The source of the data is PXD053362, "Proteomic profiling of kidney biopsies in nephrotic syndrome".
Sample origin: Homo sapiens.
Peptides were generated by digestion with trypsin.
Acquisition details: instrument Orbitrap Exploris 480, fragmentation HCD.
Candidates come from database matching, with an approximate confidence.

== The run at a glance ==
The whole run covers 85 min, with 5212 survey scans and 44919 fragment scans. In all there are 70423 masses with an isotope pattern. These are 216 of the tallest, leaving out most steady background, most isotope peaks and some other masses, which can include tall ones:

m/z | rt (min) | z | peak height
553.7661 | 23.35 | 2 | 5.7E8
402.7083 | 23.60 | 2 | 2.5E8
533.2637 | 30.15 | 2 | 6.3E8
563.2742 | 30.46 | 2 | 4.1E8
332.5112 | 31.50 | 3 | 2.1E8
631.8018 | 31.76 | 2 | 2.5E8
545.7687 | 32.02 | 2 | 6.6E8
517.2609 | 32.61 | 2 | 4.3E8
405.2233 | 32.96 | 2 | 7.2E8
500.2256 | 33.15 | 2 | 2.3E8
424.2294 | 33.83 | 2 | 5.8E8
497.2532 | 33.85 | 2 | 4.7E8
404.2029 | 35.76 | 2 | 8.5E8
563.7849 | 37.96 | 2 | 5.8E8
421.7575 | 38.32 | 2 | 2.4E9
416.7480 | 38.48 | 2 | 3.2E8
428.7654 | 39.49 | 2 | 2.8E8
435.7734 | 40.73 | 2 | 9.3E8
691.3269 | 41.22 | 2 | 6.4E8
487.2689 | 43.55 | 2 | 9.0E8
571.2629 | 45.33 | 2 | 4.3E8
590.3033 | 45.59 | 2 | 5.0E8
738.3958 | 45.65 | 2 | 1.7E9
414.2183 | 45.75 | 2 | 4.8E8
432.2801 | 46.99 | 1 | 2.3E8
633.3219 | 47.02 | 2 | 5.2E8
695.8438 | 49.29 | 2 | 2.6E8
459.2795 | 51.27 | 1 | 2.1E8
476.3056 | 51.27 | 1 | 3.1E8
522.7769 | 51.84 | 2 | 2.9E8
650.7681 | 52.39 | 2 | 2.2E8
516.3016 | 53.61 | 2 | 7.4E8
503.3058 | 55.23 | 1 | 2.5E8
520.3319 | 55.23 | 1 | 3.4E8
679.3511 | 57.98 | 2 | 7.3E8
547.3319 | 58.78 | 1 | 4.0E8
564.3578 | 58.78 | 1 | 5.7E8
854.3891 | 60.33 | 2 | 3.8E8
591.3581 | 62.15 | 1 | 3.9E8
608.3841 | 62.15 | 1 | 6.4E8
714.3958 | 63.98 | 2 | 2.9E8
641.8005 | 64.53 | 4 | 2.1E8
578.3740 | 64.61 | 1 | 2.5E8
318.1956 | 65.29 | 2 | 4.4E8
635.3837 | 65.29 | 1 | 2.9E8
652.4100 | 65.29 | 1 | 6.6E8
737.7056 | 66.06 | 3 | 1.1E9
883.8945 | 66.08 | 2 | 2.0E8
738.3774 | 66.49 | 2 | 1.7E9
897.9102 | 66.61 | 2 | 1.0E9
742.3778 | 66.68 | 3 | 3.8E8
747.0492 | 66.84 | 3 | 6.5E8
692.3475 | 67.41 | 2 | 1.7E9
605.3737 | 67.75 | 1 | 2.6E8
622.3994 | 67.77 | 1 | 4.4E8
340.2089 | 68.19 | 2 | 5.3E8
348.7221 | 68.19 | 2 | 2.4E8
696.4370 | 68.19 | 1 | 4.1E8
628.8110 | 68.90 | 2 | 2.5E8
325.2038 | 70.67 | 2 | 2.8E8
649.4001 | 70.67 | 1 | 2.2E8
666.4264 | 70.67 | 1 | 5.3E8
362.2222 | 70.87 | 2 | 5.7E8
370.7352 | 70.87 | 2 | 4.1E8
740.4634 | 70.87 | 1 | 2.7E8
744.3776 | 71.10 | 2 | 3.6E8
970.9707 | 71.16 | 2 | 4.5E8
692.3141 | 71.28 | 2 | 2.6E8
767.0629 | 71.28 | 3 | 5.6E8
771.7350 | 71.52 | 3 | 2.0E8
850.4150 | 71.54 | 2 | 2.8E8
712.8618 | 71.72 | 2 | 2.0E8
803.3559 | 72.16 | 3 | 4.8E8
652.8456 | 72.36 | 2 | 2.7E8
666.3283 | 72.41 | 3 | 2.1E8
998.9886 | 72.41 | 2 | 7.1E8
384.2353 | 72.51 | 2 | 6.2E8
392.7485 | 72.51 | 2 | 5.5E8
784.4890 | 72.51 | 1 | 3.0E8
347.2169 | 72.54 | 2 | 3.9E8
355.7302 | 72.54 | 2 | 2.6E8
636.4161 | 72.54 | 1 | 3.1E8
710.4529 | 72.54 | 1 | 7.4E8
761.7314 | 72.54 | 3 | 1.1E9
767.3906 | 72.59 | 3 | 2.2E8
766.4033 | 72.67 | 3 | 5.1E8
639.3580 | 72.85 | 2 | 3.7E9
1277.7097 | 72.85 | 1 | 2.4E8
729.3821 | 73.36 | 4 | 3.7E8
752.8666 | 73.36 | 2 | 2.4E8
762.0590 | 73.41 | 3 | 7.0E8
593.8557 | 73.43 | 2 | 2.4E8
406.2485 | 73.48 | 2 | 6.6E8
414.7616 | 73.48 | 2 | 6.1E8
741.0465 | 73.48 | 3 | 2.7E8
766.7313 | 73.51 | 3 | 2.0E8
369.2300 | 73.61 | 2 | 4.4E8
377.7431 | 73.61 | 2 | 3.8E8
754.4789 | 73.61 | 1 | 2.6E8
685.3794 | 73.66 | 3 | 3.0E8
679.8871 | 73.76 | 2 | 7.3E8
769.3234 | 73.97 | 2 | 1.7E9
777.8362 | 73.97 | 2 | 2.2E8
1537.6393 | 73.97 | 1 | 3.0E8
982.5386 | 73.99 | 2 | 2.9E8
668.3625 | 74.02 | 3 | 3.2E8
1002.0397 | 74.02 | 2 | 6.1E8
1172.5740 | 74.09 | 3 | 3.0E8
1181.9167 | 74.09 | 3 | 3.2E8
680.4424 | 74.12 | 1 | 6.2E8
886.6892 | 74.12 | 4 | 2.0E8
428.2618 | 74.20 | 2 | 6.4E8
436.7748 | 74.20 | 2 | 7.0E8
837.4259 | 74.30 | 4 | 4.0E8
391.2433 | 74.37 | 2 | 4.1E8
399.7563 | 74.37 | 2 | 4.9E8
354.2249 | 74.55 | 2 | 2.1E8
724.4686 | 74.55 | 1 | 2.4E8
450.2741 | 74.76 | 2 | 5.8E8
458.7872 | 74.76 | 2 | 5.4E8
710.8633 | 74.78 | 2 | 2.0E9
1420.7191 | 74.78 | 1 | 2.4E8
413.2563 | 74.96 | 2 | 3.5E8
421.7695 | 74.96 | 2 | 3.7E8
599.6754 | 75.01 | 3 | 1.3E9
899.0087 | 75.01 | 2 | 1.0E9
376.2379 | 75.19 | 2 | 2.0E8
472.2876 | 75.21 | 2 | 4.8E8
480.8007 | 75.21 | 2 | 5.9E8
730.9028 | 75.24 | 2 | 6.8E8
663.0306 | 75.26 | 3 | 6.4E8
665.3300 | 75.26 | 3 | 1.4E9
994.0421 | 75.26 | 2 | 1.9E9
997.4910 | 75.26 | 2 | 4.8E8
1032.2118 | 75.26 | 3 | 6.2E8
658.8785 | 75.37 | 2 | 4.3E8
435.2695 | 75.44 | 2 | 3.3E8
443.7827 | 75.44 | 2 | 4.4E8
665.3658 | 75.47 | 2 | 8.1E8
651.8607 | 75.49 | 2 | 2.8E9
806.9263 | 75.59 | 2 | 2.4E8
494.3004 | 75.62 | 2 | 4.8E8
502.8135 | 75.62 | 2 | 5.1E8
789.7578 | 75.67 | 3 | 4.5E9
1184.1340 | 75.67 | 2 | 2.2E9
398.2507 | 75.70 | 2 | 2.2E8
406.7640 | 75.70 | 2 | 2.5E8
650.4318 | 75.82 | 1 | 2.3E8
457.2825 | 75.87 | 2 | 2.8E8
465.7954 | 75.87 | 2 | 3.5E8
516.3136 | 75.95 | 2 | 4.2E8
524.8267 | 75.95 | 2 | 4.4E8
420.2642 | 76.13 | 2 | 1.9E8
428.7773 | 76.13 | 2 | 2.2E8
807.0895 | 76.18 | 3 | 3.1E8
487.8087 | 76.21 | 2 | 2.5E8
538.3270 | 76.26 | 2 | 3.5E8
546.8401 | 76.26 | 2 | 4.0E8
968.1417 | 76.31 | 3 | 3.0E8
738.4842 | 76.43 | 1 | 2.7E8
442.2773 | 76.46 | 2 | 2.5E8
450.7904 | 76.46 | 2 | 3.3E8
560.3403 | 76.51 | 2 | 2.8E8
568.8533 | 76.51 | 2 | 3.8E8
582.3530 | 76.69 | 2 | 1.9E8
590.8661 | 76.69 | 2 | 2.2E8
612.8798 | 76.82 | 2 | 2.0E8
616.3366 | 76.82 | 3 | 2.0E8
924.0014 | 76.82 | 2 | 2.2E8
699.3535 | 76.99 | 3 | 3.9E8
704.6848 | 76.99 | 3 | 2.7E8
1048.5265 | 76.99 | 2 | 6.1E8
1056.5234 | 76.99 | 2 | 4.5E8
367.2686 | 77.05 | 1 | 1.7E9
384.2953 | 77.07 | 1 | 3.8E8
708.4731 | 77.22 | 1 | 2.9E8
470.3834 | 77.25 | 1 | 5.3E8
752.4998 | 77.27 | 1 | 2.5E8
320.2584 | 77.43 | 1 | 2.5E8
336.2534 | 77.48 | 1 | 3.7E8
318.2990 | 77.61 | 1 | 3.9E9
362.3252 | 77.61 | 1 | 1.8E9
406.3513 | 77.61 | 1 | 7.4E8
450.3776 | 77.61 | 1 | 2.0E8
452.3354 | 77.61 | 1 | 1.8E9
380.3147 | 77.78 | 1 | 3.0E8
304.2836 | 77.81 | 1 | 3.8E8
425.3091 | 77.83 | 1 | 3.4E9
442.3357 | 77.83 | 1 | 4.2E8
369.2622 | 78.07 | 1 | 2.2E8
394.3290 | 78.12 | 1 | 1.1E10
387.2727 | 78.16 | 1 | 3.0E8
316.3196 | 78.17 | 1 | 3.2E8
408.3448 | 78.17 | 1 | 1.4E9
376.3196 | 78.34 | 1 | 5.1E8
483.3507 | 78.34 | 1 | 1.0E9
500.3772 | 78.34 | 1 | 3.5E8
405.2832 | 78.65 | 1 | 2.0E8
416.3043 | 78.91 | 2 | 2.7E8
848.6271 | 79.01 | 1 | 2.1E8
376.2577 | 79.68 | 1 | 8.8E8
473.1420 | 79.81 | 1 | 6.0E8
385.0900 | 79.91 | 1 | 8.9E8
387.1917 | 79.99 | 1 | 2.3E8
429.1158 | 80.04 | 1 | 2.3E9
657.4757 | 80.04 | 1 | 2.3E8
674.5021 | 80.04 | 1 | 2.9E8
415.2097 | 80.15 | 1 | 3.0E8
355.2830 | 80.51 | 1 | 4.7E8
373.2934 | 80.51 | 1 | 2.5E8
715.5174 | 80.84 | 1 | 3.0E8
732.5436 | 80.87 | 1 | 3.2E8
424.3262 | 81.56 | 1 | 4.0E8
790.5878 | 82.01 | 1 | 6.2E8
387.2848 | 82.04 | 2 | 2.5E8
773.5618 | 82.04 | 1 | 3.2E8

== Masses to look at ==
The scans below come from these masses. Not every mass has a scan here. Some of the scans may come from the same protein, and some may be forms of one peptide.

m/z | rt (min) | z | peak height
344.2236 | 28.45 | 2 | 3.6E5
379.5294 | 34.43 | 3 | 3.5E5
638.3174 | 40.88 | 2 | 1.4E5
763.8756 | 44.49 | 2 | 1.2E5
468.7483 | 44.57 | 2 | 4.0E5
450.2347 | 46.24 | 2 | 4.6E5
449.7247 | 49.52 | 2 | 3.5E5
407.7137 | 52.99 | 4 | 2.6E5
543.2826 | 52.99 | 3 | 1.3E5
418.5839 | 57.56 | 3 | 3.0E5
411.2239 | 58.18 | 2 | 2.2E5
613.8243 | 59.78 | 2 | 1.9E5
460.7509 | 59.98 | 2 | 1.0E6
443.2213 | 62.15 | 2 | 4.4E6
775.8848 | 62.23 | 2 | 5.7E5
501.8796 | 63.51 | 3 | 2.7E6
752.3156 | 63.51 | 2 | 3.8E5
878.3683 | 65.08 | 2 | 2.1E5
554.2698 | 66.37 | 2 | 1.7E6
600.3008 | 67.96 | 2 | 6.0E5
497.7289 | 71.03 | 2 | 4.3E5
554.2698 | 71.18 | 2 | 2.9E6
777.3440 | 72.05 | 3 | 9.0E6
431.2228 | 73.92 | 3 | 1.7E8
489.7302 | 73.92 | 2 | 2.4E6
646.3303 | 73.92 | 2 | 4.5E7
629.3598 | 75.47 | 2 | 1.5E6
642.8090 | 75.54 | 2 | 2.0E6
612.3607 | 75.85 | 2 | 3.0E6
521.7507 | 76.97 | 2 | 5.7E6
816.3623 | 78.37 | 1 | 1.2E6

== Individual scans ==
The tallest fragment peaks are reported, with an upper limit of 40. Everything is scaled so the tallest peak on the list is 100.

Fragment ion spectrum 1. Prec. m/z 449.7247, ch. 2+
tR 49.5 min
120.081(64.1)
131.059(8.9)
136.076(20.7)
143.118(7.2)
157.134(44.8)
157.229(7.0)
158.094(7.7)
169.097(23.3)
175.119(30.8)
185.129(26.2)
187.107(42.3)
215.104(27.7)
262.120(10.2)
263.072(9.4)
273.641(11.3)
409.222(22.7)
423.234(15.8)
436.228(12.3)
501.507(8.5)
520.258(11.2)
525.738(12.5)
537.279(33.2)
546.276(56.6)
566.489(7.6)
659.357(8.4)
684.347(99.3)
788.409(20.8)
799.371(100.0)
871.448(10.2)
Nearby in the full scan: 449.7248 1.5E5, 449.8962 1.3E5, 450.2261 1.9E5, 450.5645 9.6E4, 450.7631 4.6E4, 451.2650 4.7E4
Peak labels:
m/z 175.119: y1
m/z 423.234: y3
m/z 537.279: y4
m/z 684.347: y5
m/z 799.371: y6
m/z 215.104: b2
m/z 158.094: y1-NH3
m/z 520.258: y4-NH3
m/z 187.107: a2
m/z 262.120: int(FN)
m/z 120.081: imm. F
What it could be:
1. VDFNTFR, probability 99%

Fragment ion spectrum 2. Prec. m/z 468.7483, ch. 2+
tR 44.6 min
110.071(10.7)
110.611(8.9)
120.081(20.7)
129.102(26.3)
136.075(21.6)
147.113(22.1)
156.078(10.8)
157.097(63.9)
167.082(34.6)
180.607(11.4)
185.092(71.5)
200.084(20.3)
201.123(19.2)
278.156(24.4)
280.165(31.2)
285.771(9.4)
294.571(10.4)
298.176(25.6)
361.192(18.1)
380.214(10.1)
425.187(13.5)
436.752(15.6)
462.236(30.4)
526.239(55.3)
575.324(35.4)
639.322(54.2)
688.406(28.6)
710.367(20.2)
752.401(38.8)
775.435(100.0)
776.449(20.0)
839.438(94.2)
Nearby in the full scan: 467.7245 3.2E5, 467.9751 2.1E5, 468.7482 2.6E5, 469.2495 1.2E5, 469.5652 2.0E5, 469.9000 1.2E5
Peak labels:
m/z 147.113: y1
m/z 278.156: y2
m/z 425.187: y3
m/z 526.239: y4
m/z 639.322: y5
m/z 752.401: y6
m/z 839.438: y7
m/z 185.092: b2
m/z 298.176: b3
m/z 129.102: y1-H2O
m/z 361.192: y3-CH4SO
m/z 462.236: y4-CH4SO
m/z 575.324: y5-CH4SO
m/z 688.406: y6-CH4SO
m/z 775.435: y7-CH4SO
m/z 167.082: b2-H2O
m/z 280.165: b3-H2O
m/z 157.097: a2
m/z 436.752: p-CH4SO++
m/z 201.123: int(SL)
What it could be:
1. PSLLTM(+15.99)MK, probability 85%
2. PSLLTMM(+15.99)K, probability 15%

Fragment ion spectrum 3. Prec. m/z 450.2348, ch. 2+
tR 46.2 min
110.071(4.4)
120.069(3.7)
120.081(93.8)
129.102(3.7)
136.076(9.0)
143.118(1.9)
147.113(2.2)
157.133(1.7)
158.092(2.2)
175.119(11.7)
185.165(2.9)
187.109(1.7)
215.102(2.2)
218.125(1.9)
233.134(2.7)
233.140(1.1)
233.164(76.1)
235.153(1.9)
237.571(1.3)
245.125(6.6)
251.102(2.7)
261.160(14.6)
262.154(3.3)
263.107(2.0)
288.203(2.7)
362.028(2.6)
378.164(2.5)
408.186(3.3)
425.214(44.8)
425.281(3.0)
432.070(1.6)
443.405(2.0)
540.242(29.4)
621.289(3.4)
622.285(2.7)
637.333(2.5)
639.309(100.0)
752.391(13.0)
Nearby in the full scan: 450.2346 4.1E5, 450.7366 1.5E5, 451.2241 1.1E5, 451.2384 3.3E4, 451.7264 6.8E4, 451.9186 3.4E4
Peak labels:
m/z 175.119: y1
m/z 262.154: y2
m/z 425.214: y3
m/z 540.242: y4
m/z 639.309: y5
m/z 752.391: y6
m/z 261.160: b2
m/z 158.092: y1-NH3
m/z 245.125: y2-NH3
m/z 408.186: y3-NH3
m/z 622.285: y5-NH3
m/z 233.164: a2
m/z 187.109: int(VD-CO)
m/z 215.102: int(VD)
m/z 251.102: int(YS)
m/z 378.164: int(VDY)
m/z 120.081: imm. F
m/z 136.076: imm. Y
What it could be:
1. FIVDYSR, probability 99%

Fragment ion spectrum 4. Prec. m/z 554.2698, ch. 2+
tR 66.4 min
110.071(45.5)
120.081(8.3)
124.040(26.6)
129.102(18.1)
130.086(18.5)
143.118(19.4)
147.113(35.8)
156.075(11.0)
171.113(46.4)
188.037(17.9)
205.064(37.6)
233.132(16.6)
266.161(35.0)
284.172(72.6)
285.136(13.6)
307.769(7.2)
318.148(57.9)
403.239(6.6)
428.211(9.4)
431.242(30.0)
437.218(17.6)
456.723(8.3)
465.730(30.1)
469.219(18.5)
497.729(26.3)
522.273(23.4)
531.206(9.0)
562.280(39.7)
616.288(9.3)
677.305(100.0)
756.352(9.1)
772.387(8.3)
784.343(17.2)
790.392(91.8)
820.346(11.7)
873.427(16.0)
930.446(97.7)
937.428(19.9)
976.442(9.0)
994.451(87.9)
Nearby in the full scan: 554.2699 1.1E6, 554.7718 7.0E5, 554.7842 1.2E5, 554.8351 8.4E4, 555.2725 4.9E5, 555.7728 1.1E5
Peak labels:
m/z 147.113: y1
m/z 284.172: y2
m/z 431.242: y3
m/z 562.280: y4
m/z 790.392: y6
m/z 937.428: y7
m/z 469.219: y7++
m/z 994.451: y8
m/z 497.729: y8++
m/z 171.113: b2
m/z 318.148: b3
m/z 677.305: b6
m/z 129.102: y1-H2O
m/z 130.086: y1-NH3
m/z 266.161: y2-H2O
m/z 772.387: y6-H2O
m/z 873.427: y7-CH4SO
m/z 437.218: y7-CH4SO++
m/z 930.446: y8-CH4SO
m/z 976.442: y8-H2O
m/z 465.730: y8-CH4SO++
m/z 143.118: a2
m/z 522.273: p-CH4SO++
m/z 205.064: int(GM(+15.99))
m/z 285.136: int(FH)
m/z 531.206: int(DMFH)
m/z 110.071: imm. H
m/z 120.081: imm. F
What it could be:
1. IGM(+15.99)IDMFHK, probability 99%

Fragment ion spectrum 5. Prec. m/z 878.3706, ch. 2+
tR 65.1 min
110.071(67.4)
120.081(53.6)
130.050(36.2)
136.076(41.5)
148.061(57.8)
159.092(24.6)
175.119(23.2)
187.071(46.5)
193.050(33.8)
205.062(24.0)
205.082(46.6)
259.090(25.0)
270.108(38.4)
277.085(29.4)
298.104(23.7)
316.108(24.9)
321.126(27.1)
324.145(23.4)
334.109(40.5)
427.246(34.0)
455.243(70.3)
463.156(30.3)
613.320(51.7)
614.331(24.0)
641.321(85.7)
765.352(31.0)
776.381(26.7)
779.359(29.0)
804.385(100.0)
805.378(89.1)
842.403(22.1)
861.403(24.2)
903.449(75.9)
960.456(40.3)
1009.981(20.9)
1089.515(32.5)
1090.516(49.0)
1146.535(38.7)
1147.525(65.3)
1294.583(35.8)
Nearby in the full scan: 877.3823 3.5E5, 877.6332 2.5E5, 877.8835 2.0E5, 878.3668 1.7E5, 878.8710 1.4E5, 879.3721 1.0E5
Peak labels:
m/z 148.061: y1
m/z 205.082: y2
m/z 455.243: b4
m/z 641.321: b5
m/z 804.385: b6
m/z 903.449: b7
m/z 1089.515: b9
m/z 1146.535: b10
m/z 130.050: y1-H2O
m/z 187.071: y2-H2O
m/z 427.246: a4
m/z 277.085: int(M(+15.99)E)
m/z 324.145: int(HW)
m/z 334.109: int(EGM(+15.99))
m/z 110.071: imm. H
m/z 120.081: imm. F
m/z 136.076: imm. Y
m/z 159.092: imm. W
What it could be:
1. AFVHWYVGEGM(+15.99)EEGE, probability 99%

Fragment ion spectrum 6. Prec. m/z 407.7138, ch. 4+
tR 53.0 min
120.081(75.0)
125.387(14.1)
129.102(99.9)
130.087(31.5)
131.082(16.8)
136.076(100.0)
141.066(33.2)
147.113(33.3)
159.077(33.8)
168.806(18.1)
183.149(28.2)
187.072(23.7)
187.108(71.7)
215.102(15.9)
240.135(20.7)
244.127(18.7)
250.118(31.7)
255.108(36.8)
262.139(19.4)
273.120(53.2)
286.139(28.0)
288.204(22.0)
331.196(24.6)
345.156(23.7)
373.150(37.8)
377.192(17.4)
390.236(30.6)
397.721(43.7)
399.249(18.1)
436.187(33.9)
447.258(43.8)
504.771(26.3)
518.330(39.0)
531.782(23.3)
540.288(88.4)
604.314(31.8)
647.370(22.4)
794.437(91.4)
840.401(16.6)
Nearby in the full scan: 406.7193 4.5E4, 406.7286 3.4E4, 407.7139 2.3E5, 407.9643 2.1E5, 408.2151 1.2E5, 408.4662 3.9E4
Peak labels:
m/z 147.113: y1
m/z 262.139: y2
m/z 390.236: y3
m/z 518.330: y4
m/z 647.370: y5
m/z 794.437: y6
m/z 397.721: y6++
m/z 447.258: y7++
m/z 504.771: y8++
m/z 540.288: y9++
m/z 159.077: b2
m/z 273.120: b3
m/z 436.187: b4
m/z 129.102: y1-H2O
m/z 130.087: y1-NH3
m/z 244.127: y2-H2O
m/z 187.108: y3-NH3++
m/z 531.782: y9-NH3++
m/z 141.066: b2-H2O
m/z 255.108: b3-H2O
m/z 131.082: a2
m/z 187.072: int(AD)
m/z 215.102: int(DV)
m/z 286.139: int(ADV)
m/z 120.081: imm. F
m/z 136.076: imm. Y
What it could be:
1. GTNYLADVFEKKDK, probability 99%

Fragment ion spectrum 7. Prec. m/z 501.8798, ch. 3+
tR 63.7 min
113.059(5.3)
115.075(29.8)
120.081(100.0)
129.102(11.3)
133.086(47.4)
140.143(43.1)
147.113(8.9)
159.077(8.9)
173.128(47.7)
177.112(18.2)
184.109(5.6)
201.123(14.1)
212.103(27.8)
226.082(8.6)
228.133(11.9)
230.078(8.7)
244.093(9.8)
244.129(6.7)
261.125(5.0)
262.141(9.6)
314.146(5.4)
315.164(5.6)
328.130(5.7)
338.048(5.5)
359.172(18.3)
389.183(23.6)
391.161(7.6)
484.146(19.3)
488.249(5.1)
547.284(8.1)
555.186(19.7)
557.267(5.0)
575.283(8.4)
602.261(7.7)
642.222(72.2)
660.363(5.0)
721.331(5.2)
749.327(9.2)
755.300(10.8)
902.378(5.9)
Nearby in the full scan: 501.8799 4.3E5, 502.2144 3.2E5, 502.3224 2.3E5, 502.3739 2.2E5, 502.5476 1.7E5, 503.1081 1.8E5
Peak labels:
m/z 147.113: y1
m/z 262.141: y2
m/z 484.146: y3
m/z 555.186: y4
m/z 642.222: y5
m/z 755.300: y6
m/z 902.378: y7
m/z 244.093: b2
m/z 391.161: b3
m/z 602.261: b5
m/z 749.327: b6
m/z 129.102: y1-H2O
m/z 244.129: y2-H2O
m/z 226.082: b2-H2O
m/z 721.331: a6
m/z 159.077: int(SA)
m/z 173.128: int(LS-CO)
m/z 184.109: int(PN-CO)
m/z 201.123: int(LS)
m/z 212.103: int(PN)
m/z 338.048: int(C(+119.00)D)
m/z 359.172: int(NFP)
m/z 120.081: imm. F
What it could be:
1. ENFPNFLSAC(+119.00)DK, probability 90%

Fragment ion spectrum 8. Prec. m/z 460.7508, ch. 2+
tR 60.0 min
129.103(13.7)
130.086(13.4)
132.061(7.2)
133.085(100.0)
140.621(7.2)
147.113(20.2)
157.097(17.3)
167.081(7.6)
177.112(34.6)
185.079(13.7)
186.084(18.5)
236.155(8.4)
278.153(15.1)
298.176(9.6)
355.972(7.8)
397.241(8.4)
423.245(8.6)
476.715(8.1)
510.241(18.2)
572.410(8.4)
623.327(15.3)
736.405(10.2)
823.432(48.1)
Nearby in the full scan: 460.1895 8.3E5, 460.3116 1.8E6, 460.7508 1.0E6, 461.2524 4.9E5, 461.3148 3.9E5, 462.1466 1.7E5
Relative to scan 2, the neutral mass is about 15.99 Da lighter. Recurring here: that scan's b3, y1 and y2. Moved by the same mass: scan 2's y4 to 510.241, y5 to 623.327, y6 to 736.405, y7 to 823.432.
Peak labels:
m/z 147.113: y1
m/z 278.153: y2
m/z 510.241: y4
m/z 623.327: y5
m/z 736.405: y6
m/z 823.432: y7
m/z 298.176: b3
m/z 129.103: y1-H2O
m/z 130.086: y1-NH3
m/z 167.081: b2-H2O
m/z 157.097: a2
What it could be:
1. PSLLTMMK, probability 99%

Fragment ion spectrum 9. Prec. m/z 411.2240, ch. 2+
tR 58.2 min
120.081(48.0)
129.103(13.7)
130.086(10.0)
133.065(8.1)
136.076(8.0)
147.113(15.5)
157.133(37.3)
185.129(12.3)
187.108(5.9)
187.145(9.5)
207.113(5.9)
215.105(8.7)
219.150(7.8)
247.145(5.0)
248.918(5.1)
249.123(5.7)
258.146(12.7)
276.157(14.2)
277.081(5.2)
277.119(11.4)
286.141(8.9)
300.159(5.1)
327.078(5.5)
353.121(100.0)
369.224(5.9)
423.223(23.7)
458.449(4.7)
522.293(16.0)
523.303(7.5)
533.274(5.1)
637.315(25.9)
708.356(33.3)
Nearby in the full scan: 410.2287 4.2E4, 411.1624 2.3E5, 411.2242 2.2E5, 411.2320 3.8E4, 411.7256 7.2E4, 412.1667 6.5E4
Peak labels:
m/z 147.113: y1
m/z 276.157: y2
m/z 423.223: y3
m/z 522.293: y4
m/z 637.315: y5
m/z 708.356: y6
m/z 185.129: b2
m/z 300.159: b3
m/z 129.103: y1-H2O
m/z 130.086: y1-NH3
m/z 258.146: y2-H2O
m/z 157.133: a2
m/z 187.108: int(DV-CO)
m/z 215.105: int(DV)
m/z 219.150: int(VF-CO)
m/z 247.145: int(VF)
m/z 249.123: int(FE-CO)
m/z 277.119: int(FE)
m/z 286.141: int(ADV)
m/z 120.081: imm. F
What it could be:
1. LADVFEK, probability 99%

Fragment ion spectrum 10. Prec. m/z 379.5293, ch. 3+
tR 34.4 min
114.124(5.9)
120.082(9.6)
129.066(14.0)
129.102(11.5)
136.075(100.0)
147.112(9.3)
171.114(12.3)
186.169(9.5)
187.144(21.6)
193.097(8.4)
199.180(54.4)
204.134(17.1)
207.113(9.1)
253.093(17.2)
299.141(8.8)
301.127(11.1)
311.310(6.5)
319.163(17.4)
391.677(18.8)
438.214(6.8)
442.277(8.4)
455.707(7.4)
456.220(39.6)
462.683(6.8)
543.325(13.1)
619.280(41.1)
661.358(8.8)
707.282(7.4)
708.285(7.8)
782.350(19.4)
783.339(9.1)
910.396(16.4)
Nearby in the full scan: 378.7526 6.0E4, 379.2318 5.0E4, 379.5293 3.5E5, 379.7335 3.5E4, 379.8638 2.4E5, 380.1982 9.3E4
Peak labels:
m/z 147.112: y1
m/z 204.134: y2
m/z 319.163: y3
m/z 456.220: y4
m/z 619.280: y5
m/z 782.350: y6
m/z 391.677: y6++
m/z 910.396: y8
m/z 455.707: y8++
m/z 129.102: y1-H2O
m/z 438.214: y4-H2O
m/z 199.180: a2
m/z 129.066: int(GA)
m/z 171.114: int(LG)
m/z 253.093: int(HD)
m/z 301.127: int(YH)
m/z 136.075: imm. Y
What it could be:
1. LLGAYYHDGK, probability 99%

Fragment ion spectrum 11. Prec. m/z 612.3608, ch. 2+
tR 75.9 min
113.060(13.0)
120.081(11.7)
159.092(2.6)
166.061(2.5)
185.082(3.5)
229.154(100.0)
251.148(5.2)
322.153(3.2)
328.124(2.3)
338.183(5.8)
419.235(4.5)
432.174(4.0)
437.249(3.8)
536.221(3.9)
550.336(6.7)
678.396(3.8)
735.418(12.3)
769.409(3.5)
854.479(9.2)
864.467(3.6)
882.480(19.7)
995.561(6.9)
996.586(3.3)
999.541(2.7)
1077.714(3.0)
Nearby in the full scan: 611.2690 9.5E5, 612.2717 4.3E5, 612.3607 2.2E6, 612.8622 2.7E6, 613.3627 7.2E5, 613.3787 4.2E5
Peak labels:
m/z 229.154: y2
m/z 251.148: b2
m/z 338.183: b3
m/z 437.249: b4
m/z 550.336: b5
m/z 678.396: b6
m/z 735.418: b7
m/z 882.480: b8
m/z 995.561: b9
m/z 419.235: b4-H2O
m/z 864.467: b8-H2O
m/z 120.081: imm. F
What it could be:
1. IHSVLQGFIPL, probability 99%

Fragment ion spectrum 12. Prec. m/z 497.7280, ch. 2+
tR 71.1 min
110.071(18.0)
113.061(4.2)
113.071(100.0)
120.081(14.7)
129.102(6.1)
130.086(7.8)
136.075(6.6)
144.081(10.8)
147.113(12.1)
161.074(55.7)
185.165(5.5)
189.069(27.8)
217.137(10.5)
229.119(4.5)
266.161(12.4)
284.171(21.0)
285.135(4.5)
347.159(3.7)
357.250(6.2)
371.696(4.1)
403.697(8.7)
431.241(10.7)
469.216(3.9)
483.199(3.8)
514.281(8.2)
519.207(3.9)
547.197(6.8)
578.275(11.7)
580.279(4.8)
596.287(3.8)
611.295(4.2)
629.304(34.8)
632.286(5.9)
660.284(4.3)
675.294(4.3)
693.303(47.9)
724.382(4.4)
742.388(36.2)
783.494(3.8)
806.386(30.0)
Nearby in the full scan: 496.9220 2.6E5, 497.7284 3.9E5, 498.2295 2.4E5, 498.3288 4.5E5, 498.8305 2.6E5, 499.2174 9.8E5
Relative to scan 4, this peptide measures about 113.08 Da lighter. Recurring here: scan 4's y1, y2, y3 and y7++.
Peak labels:
m/z 147.113: y1
m/z 284.171: y2
m/z 431.241: y3
m/z 578.275: y4
m/z 693.303: y5
m/z 347.159: y5++
m/z 806.386: y6
m/z 403.697: y6++
m/z 469.216: y7++
m/z 189.069: b2
m/z 129.102: y1-H2O
m/z 130.086: y1-NH3
m/z 266.161: y2-H2O
m/z 514.281: y4-CH4SO
m/z 629.304: y5-CH4SO
m/z 675.294: y5-H2O
m/z 742.388: y6-CH4SO
m/z 371.696: y6-CH4SO++
m/z 161.074: a2
m/z 229.119: int(ID)
m/z 285.135: int(FH)
m/z 547.197: int(DM(+15.99)FH)
m/z 110.071: imm. H
m/z 120.081: imm. F
What it could be:
1. GMIDM(+15.99)FHK, probability 99%

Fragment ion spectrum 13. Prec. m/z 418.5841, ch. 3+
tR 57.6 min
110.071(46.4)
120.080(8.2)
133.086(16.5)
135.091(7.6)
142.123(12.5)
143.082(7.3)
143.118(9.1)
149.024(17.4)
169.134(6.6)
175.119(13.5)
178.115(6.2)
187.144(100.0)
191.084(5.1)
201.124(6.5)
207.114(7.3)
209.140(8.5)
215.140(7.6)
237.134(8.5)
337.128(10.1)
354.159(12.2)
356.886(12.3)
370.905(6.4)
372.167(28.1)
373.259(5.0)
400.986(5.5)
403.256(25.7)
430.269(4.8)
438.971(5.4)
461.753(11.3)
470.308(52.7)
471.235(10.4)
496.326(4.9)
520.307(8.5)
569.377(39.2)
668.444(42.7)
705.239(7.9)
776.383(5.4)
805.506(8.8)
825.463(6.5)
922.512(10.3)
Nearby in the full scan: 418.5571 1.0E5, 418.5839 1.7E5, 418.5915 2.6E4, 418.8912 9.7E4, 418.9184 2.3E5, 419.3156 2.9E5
Peak labels:
m/z 175.119: y1
m/z 373.259: y3
m/z 470.308: y4
m/z 569.377: y5
m/z 668.444: y6
m/z 805.506: y7
m/z 403.256: y7++
m/z 520.307: y9++
m/z 215.140: b2
m/z 187.144: a2
m/z 201.124: int(IS)
m/z 209.140: int(HV-CO)
m/z 237.134: int(HV)
m/z 354.159: int(SFH-H2O)
m/z 372.167: int(SFH)
m/z 471.235: int(SFHV)
m/z 110.071: imm. H
m/z 120.080: imm. F
What it could be:
1. TISFHVVPVVR, probability 99%

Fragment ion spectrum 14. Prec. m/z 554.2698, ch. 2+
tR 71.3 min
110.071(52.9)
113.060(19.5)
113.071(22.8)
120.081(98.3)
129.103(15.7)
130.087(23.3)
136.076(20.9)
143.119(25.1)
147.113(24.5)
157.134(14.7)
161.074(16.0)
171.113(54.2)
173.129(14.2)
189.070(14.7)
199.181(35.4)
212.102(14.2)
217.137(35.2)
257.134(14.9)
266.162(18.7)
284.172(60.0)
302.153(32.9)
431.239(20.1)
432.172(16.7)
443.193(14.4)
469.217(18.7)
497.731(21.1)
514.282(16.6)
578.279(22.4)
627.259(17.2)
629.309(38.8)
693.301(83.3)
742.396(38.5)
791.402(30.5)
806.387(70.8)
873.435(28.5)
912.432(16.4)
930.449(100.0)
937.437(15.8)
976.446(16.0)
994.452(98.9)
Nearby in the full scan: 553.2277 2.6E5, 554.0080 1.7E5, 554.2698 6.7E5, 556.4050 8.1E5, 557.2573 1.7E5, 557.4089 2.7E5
Same precursor as scan 4, but 5 min later. A modification may sit on another residue here, which would move the fragments between the two sites. Recurring here: scan 4's b2, y1, y2, y3, y7, y7++, y8 and y8++.
Peak labels:
m/z 147.113: y1
m/z 284.172: y2
m/z 431.239: y3
m/z 578.279: y4
m/z 693.301: y5
m/z 806.387: y6
m/z 937.437: y7
m/z 469.217: y7++
m/z 994.452: y8
m/z 497.731: y8++
m/z 171.113: b2
m/z 302.153: b3
m/z 129.103: y1-H2O
m/z 130.087: y1-NH3
m/z 266.162: y2-H2O
m/z 629.309: y5-CH4SO
m/z 873.435: y7-CH4SO
m/z 930.449: y8-CH4SO
m/z 976.446: y8-H2O
m/z 143.119: a2
m/z 161.074: int(GM-CO)
m/z 189.070: int(GM)
m/z 432.172: int(M(+15.99)FH)
m/z 110.071: imm. H
m/z 120.081: imm. F
What it could be:
1. IGMIDM(+15.99)FHK, probability 99%

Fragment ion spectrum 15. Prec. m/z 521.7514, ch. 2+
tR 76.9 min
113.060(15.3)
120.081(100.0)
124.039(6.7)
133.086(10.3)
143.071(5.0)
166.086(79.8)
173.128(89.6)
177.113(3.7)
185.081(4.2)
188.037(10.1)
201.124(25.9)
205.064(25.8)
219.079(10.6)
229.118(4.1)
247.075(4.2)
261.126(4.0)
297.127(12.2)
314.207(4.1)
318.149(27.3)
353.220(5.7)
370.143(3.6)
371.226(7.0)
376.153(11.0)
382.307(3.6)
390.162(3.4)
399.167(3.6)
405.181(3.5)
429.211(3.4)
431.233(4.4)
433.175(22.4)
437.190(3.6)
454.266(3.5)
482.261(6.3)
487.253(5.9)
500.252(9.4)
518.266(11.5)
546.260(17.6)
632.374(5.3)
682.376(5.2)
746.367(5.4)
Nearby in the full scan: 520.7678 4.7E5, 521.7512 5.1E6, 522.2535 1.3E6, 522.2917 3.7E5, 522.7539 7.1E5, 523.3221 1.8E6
Peak labels:
m/z 166.086: y1
m/z 297.127: y2
m/z 201.124: b2
m/z 314.207: b3
m/z 371.226: b4
m/z 518.266: b5
m/z 746.367: b7
m/z 353.220: b4-H2O
m/z 454.266: b5-CH4SO
m/z 500.252: b5-H2O
m/z 682.376: b7-CH4SO
m/z 173.128: a2
m/z 205.064: int(GM(+15.99))
m/z 219.079: int(DM-CO)
m/z 229.118: int(ID)
m/z 247.075: int(DM)
m/z 261.126: int(M(+15.99)I)
m/z 318.149: int(IGM(+15.99))
m/z 376.153: int(M(+15.99)ID)
m/z 431.233: int(IIGM(+15.99))
m/z 433.175: int(GM(+15.99)ID)
m/z 120.081: imm. F
What it could be:
1. SIIGM(+15.99)IDMF, probability 99%

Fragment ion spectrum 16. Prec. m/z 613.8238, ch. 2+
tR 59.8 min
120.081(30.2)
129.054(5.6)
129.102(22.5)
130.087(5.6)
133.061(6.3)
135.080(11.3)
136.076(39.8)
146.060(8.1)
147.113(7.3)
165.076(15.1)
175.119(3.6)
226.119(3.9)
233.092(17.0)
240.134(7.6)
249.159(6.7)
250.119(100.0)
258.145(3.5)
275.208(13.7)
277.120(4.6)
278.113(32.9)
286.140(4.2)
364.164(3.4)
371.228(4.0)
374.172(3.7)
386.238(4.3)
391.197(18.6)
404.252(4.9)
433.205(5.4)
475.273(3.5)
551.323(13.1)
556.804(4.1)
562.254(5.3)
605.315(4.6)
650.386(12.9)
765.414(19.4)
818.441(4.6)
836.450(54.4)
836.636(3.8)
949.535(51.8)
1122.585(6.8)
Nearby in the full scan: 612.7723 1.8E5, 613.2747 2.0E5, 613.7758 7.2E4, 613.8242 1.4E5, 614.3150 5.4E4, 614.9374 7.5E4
Peak labels:
m/z 147.113: y1
m/z 275.208: y2
m/z 404.252: y3
m/z 551.323: y4
m/z 650.386: y5
m/z 765.414: y6
m/z 836.450: y7
m/z 949.535: y8
m/z 475.273: y8++
m/z 556.804: y9++
m/z 278.113: b2
m/z 391.197: b3
m/z 129.102: y1-H2O
m/z 130.087: y1-NH3
m/z 386.238: y3-H2O
m/z 818.441: y7-H2O
m/z 374.172: b3-NH3
m/z 250.119: a2
m/z 605.315: p-NH3++
m/z 240.134: int(EK-H2O)
m/z 258.145: int(EK)
m/z 277.120: int(FE)
m/z 286.140: int(ADV)
m/z 433.205: int(ADVF)
m/z 120.081: imm. F
m/z 136.076: imm. Y
What it could be:
1. NYLADVFEKK, probability 99%

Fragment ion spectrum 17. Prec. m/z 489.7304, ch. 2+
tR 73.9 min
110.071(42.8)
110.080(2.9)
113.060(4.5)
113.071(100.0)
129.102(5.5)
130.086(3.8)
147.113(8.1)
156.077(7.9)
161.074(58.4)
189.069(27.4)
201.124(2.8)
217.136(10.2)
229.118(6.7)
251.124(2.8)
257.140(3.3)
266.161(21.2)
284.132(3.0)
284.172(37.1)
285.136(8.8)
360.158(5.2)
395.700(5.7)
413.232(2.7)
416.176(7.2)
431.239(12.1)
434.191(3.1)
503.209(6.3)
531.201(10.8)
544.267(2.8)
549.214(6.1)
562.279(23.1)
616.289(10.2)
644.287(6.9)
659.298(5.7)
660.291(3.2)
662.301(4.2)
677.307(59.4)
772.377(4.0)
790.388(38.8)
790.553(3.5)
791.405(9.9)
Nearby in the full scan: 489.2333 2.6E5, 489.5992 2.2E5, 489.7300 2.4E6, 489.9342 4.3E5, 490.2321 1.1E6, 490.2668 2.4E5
Compared with scan 12, this peptide measures about 16.00 Da lighter. Recurring here: that scan's b2, y1, y2 and y3. Moved by the same mass, divided by the ion's charge: scan 12's y4 to 562.279, y5 to 677.307, y6 to 790.388, y6++ to 395.700.
Peak labels:
m/z 147.113: y1
m/z 284.172: y2
m/z 431.239: y3
m/z 562.279: y4
m/z 677.307: y5
m/z 790.388: y6
m/z 395.700: y6++
m/z 189.069: b2
m/z 129.102: y1-H2O
m/z 130.086: y1-NH3
m/z 266.161: y2-H2O
m/z 413.232: y3-H2O
m/z 544.267: y4-H2O
m/z 659.298: y5-H2O
m/z 772.377: y6-H2O
m/z 161.074: a2
m/z 201.124: int(ID-CO)
m/z 229.118: int(ID)
m/z 257.140: int(FH-CO)
m/z 285.136: int(FH)
m/z 360.158: int(MID)
m/z 416.176: int(MFH)
m/z 531.201: int(DMFH)
m/z 110.071: imm. H
What it could be:
1. GMIDMFHK, probability 99%

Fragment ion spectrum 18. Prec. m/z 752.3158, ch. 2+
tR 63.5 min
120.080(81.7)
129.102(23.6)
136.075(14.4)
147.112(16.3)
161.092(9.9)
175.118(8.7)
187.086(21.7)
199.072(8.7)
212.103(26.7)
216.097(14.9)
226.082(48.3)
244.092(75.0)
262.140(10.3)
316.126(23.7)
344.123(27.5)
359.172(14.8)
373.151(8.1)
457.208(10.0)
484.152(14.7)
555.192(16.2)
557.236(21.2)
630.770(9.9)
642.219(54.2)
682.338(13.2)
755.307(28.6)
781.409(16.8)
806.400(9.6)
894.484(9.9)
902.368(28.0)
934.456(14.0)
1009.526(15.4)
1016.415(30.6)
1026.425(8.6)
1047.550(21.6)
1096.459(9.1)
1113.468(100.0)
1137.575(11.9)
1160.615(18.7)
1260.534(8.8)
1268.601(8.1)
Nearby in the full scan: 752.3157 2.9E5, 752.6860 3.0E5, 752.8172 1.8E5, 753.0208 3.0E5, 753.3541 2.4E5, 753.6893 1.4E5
The same neutral mass as scan 7, in a different charge state and at about the same time. Shared peaks include scan 7's b2, y1, y2, y3, y4, y5, y6 and y7.
Peak labels:
m/z 147.112: y1
m/z 262.140: y2
m/z 484.152: y3
m/z 555.192: y4
m/z 642.219: y5
m/z 755.307: y6
m/z 902.368: y7
m/z 1016.415: y8
m/z 1113.468: y9
m/z 557.236: y9++
m/z 1260.534: y10
m/z 630.770: y10++
m/z 244.092: b2
m/z 129.102: y1-H2O
m/z 1096.459: y9-NH3
m/z 226.082: b2-H2O
m/z 373.151: b3-H2O
m/z 216.097: a2
m/z 212.103: int(PN)
m/z 359.172: int(NFP)
m/z 120.080: imm. F
What it could be:
1. ENFPNFLSAC(+119.00)DK, probability 90%

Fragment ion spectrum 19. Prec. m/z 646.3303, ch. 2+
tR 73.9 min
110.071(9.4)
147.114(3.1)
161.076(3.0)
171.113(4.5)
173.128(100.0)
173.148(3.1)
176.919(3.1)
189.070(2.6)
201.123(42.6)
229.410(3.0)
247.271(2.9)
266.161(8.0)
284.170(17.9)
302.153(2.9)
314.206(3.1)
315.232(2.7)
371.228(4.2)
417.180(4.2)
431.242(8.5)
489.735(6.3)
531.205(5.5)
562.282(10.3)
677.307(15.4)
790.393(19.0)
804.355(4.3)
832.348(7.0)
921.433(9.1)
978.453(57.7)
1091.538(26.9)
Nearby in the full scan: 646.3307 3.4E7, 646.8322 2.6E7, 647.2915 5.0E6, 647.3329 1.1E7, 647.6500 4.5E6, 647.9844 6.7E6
Compared with scan 17, the neutral mass is about 313.20 Da heavier. The two peak together, so the shorter may have broken off the longer in the ion source. Shared peaks include scan 17's y1, y2, y3, y4, y5 and y6.
Peak labels:
m/z 147.114: y1
m/z 284.170: y2
m/z 431.242: y3
m/z 562.282: y4
m/z 677.307: y5
m/z 790.393: y6
m/z 921.433: y7
m/z 978.453: y8
m/z 489.735: y8++
m/z 1091.538: y9
m/z 201.123: b2
m/z 314.206: b3
m/z 371.228: b4
m/z 266.161: y2-H2O
m/z 173.128: a2
m/z 161.076: int(GM-CO)
m/z 171.113: int(IG)
m/z 189.070: int(GM)
m/z 302.153: int(IGM)
m/z 417.180: int(GMID)
m/z 531.205: int(DMFH)
m/z 110.071: imm. H
What it could be:
1. SIIGMIDMFHK, probability 99%

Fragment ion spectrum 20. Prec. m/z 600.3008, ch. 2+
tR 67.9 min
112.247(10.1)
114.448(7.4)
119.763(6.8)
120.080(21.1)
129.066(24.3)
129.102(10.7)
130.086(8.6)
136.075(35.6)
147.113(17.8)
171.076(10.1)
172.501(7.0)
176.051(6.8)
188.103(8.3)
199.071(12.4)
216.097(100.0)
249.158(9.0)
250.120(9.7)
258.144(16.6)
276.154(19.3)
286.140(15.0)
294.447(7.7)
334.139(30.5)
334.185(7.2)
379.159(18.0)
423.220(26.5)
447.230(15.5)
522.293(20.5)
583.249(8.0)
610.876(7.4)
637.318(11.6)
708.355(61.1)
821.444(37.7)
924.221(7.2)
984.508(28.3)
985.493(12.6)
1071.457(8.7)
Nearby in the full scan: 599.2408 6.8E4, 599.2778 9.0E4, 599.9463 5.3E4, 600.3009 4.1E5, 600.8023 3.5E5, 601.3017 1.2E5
Relative to scan 9, the neutral mass is about 378.15 Da heavier. Shared peaks include scan 9's y1, y2, y3, y4, y5 and y6.
Peak labels:
m/z 147.113: y1
m/z 276.154: y2
m/z 423.220: y3
m/z 522.293: y4
m/z 637.318: y5
m/z 708.355: y6
m/z 821.444: y7
m/z 984.508: y8
m/z 216.097: b2
m/z 379.159: b3
m/z 129.102: y1-H2O
m/z 130.086: y1-NH3
m/z 258.144: y2-H2O
m/z 199.071: b2-NH3
m/z 188.103: a2
m/z 286.140: int(ADV)
m/z 120.080: imm. F
m/z 136.075: imm. Y
What it could be:
1. TNYLADVFEK, probability 99%

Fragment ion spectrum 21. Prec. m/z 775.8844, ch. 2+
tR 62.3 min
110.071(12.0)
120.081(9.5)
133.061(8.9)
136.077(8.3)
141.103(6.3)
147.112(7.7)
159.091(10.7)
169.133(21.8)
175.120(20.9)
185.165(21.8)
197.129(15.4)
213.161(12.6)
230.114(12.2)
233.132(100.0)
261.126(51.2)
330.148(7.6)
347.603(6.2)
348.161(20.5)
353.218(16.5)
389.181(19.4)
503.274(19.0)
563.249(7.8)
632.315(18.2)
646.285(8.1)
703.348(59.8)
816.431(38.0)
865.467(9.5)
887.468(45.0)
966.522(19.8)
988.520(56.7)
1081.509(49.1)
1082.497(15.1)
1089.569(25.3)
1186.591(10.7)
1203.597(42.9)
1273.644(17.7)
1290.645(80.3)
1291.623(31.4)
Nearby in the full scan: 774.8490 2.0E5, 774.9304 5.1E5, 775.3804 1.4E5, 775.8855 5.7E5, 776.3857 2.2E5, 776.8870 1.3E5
Peak labels:
m/z 175.120: y1
m/z 503.274: y4
m/z 632.315: y5
m/z 703.348: y6
m/z 816.431: y7
m/z 887.468: y8
m/z 988.520: y9
m/z 1089.569: y10
m/z 1203.597: y11
m/z 1290.645: y12
m/z 261.126: b2
m/z 348.161: b3
m/z 563.249: b5
m/z 1186.591: y11-NH3
m/z 197.129: b2-CH4SO
m/z 330.148: b3-H2O
m/z 646.285: b6-H2O
m/z 233.132: a2
m/z 159.091: imm. W
What it could be:
1. M(+15.99)LSNTTAIAEAWAR, probability 99%

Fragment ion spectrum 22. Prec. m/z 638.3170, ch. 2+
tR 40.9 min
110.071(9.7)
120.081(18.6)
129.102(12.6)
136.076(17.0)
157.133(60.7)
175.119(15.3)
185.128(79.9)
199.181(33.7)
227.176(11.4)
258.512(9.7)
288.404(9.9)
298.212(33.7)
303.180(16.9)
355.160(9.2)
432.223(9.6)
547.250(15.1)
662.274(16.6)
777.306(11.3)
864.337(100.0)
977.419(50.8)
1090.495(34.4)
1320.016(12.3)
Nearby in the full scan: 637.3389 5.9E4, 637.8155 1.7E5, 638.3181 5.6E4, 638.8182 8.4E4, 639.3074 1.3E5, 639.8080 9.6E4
Peak labels:
m/z 175.119: y1
m/z 303.180: y2
m/z 432.223: y3
m/z 547.250: y4
m/z 662.274: y5
m/z 777.306: y6
m/z 864.337: y7
m/z 977.419: y8
m/z 1090.495: y9
m/z 185.128: b2
m/z 298.212: b3
m/z 157.133: a2
m/z 199.181: int(IL-CO)
m/z 227.176: int(IL)
What it could be:
1. AILISDDDEQR as its M+1 isotope, probability 99%

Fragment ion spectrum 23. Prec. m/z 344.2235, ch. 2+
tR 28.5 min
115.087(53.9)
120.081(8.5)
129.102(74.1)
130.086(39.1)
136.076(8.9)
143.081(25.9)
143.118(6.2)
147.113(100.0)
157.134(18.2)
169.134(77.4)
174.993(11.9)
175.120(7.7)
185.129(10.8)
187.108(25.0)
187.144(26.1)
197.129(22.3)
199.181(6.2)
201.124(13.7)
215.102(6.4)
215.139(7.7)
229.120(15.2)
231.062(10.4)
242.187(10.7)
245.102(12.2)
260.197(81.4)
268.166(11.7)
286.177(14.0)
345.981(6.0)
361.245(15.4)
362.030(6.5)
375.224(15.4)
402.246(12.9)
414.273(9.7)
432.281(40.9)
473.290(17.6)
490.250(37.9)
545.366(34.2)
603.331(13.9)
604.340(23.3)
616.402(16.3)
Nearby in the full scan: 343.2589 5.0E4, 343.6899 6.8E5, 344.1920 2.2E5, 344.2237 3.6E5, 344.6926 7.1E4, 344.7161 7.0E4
Peak labels:
m/z 147.113: y1
m/z 260.197: y2
m/z 361.245: y3
m/z 432.281: y4
m/z 545.366: y5
m/z 616.402: y6
m/z 143.081: b2
m/z 129.102: y1-H2O
m/z 130.086: y1-NH3
m/z 242.187: y2-H2O
m/z 414.273: y4-H2O
m/z 115.087: a2
m/z 157.134: int(AI-CO)
m/z 185.129: int(AI)
m/z 187.144: int(TI-CO)
m/z 197.129: int(TI-H2O)
m/z 215.139: int(TI)
m/z 268.166: int(IAT-H2O)
m/z 286.177: int(IAT)
What it could be:
1. AAIATIK, probability 99%

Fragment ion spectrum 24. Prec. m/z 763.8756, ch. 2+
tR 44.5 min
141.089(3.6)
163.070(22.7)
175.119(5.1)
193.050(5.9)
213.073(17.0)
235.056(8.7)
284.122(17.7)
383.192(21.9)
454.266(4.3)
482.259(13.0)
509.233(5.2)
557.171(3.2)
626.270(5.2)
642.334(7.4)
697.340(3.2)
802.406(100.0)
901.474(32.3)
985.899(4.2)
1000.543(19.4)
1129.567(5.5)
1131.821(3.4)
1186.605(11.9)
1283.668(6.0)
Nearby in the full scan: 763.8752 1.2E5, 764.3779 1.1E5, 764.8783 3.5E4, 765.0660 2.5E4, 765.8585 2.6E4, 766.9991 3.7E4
Peak labels:
m/z 175.119: y1
m/z 802.406: y8
m/z 901.474: y9
m/z 1000.543: y10
m/z 1186.605: y12
m/z 1283.668: y13
m/z 642.334: y13++
m/z 626.270: b7
m/z 284.122: int(DAP)
m/z 383.192: int(PGEV)
m/z 482.259: int(PGEVV)
What it could be:
1. GDAPGEVVPSGESGLR, probability 90%

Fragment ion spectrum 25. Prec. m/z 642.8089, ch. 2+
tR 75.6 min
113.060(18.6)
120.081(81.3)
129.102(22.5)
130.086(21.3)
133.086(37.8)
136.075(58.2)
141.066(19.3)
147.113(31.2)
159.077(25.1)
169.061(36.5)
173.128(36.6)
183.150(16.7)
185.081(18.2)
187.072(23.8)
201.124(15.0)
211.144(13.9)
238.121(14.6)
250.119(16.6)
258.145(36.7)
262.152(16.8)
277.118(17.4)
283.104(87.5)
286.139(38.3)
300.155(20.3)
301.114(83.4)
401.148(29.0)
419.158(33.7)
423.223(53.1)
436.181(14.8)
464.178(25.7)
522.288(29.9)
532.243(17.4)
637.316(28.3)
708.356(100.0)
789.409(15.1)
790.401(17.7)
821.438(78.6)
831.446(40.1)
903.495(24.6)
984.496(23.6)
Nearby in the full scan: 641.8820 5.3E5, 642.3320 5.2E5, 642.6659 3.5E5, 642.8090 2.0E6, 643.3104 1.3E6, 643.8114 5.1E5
Against scan 20, this peptide measures about 85.02 Da heavier. Shared peaks include scan 20's y1, y3, y4, y5, y6, y7 and y8. Shifted by that mass: scan 20's b2 to 301.114 (b3 here), b3 to 464.178 (b4 here).
Peak labels:
m/z 147.113: y1
m/z 423.223: y3
m/z 522.288: y4
m/z 637.316: y5
m/z 708.356: y6
m/z 821.438: y7
m/z 984.496: y8
m/z 187.072: b2
m/z 301.114: b3
m/z 464.178: b4
m/z 129.102: y1-H2O
m/z 130.086: y1-NH3
m/z 258.145: y2-H2O
m/z 169.061: b2-H2O
m/z 283.104: b3-H2O
m/z 159.077: a2
m/z 436.181: a4
m/z 277.118: int(FE)
m/z 286.139: int(ADV)
m/z 300.155: int(LAD)
m/z 120.081: imm. F
m/z 136.075: imm. Y
What it could be:
1. (+27.99)-GTNYLADVFEK, probability 85%

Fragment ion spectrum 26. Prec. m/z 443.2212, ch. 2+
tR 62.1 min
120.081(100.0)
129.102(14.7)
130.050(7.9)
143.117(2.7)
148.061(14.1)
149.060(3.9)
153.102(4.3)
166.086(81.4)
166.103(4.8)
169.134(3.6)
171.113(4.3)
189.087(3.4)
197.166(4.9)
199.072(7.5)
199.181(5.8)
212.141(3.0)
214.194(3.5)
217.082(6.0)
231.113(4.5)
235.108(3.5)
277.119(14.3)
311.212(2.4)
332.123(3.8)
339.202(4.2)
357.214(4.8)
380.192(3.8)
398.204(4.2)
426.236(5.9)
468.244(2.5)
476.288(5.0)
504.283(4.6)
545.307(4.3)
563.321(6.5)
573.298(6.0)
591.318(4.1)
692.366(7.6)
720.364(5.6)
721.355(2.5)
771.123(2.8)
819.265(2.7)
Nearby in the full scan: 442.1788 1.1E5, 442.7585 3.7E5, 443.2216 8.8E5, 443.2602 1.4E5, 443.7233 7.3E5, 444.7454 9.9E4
Peak labels:
m/z 166.086: y1
m/z 357.214: b3
m/z 504.283: b4
m/z 591.318: b5
m/z 720.364: b6
m/z 277.119: y2-H2O
m/z 339.202: b3-H2O
m/z 573.298: b5-H2O
m/z 214.194: a2
m/z 476.288: a4
m/z 563.321: a5
m/z 692.366: a6
m/z 189.087: int(SE-CO)
m/z 199.072: int(SE-H2O)
m/z 217.082: int(SE)
m/z 235.108: int(FS)
m/z 120.081: imm. F
What it could be:
1. KIDFSEF, probability 90%

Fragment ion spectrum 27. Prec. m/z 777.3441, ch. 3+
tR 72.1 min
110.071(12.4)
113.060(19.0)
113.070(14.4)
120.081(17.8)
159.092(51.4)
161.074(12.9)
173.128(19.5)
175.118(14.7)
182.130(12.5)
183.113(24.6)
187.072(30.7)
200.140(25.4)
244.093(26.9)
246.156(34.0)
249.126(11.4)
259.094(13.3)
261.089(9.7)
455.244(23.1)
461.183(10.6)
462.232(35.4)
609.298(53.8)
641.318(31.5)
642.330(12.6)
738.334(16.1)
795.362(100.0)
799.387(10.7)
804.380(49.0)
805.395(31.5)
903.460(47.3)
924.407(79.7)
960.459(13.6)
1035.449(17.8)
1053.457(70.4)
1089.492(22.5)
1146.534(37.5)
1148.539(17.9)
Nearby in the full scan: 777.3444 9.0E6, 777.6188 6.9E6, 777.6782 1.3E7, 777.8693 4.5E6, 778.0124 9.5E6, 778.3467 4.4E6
Compared with scan 5, this peptide measures about 574.28 Da heavier. The peaks in common include that scan's b4, b5, b6, b7 and b10.
Peak labels:
m/z 175.118: y1
m/z 246.156: y2
m/z 462.232: y4
m/z 609.298: y5
m/z 738.334: y6
m/z 795.362: y7
m/z 924.407: y8
m/z 1053.457: y9
m/z 455.244: b4
m/z 641.318: b5
m/z 804.380: b6
m/z 903.460: b7
m/z 960.459: b8
m/z 1146.534: b10
m/z 1035.449: y9-H2O
m/z 187.072: int(GE)
m/z 244.093: int(GEG)
m/z 259.094: int(EE)
m/z 261.089: int(ME)
m/z 110.071: imm. H
m/z 120.081: imm. F
m/z 159.092: imm. W
What it could be:
1. AFVHWYVGEGMEEGEFSEAR, probability 99%

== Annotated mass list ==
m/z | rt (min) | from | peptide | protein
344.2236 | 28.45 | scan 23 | AAIATIK | TUBA1B (or a close relative)
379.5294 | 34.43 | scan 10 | LLGAYYHDGK | STK10
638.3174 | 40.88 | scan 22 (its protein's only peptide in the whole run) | AILISDDDEQR as its M+1 isotope | GSDMC (rests on one peptide)
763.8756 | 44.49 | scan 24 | GDAPGEVVPSGESGLR | TMEM40
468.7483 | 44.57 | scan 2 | PSLLTM(+15.99)MK (site uncertain) | S100A7 (or a close relative)
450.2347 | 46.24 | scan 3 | FIVDYSR | MAB21L4
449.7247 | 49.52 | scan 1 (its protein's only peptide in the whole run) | VDFNTFR | GPX2 (rests on one peptide)
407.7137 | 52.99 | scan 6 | GTNYLADVFEKKDK | S100A7
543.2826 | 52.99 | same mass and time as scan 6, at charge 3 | GTNYLADVFEKKDK | S100A7
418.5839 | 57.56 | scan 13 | TISFHVVPVVR | MAB21L4
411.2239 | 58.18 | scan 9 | LADVFEK | S100A7
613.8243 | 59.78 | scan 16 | NYLADVFEKK | S100A7
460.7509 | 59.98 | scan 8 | PSLLTMMK | S100A7 (or a close relative)
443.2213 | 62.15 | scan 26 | KIDFSEF | S100A7 (or a close relative)
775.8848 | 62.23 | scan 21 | M(+15.99)LSNTTAIAEAWAR | TUBA1B (or a close relative)
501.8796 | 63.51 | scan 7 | ENFPNFLSAC(+119.00)DK | S100A7 (or a close relative)
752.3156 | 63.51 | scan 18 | ENFPNFLSAC(+119.00)DK | S100A7 (or a close relative)
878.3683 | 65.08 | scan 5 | AFVHWYVGEGM(+15.99)EEGE | TUBA1B (or a close relative)
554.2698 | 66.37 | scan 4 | IGM(+15.99)IDMFHK | S100A7 (or a close relative)
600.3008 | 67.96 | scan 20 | TNYLADVFEK | S100A7
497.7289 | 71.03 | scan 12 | GMIDM(+15.99)FHK | S100A7 (or a close relative)
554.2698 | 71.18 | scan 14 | IGMIDM(+15.99)FHK | S100A7 (or a close relative)
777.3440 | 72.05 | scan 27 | AFVHWYVGEGMEEGEFSEAR | TUBA1B (or a close relative)
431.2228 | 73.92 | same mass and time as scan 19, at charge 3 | SIIGMIDMFHK | S100A7 (or a close relative)
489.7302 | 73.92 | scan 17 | GMIDMFHK | S100A7 (or a close relative)
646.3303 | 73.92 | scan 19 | SIIGMIDMFHK | S100A7 (or a close relative)
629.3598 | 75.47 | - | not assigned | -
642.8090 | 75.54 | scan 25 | (+27.99)-GTNYLADVFEK | S100A7
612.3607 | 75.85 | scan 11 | IHSVLQGFIPL | TMEM40
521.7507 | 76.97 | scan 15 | SIIGM(+15.99)IDMF | S100A7 (or a close relative)
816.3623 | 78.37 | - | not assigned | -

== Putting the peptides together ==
- Scans 2, 4, 6, 7, 8, 9, 12, 14, 15, 16, 17, 18, 19, 20, 25 and 26: 12 peptides of Protein S100-A7 (S100A7, P31151). These scans cover residues 9-19, 30-49, 51-64 and 69-75 of its 101 residues. 7 of the peptides could also come from a close relative.
- Scans 3 and 13: 2 peptides of Protein mab-21-like 4 (MAB21L4, Q08AI8). These scans cover residues 57-63 and 196-206 of its 447 residues.
- Scans 5, 21, 23 and 27: 4 peptides of Tubulin alpha-1B chain (TUBA1B, P68363). These scans cover residues 330-336, 377-390 and 403-422 of its 451 residues. Each could also come from a close relative.
- Scans 11 and 24: 2 peptides of Transmembrane protein 40 (TMEM40, Q8WWA1). These scans cover residues 118-133 and 210-220 of its 233 residues.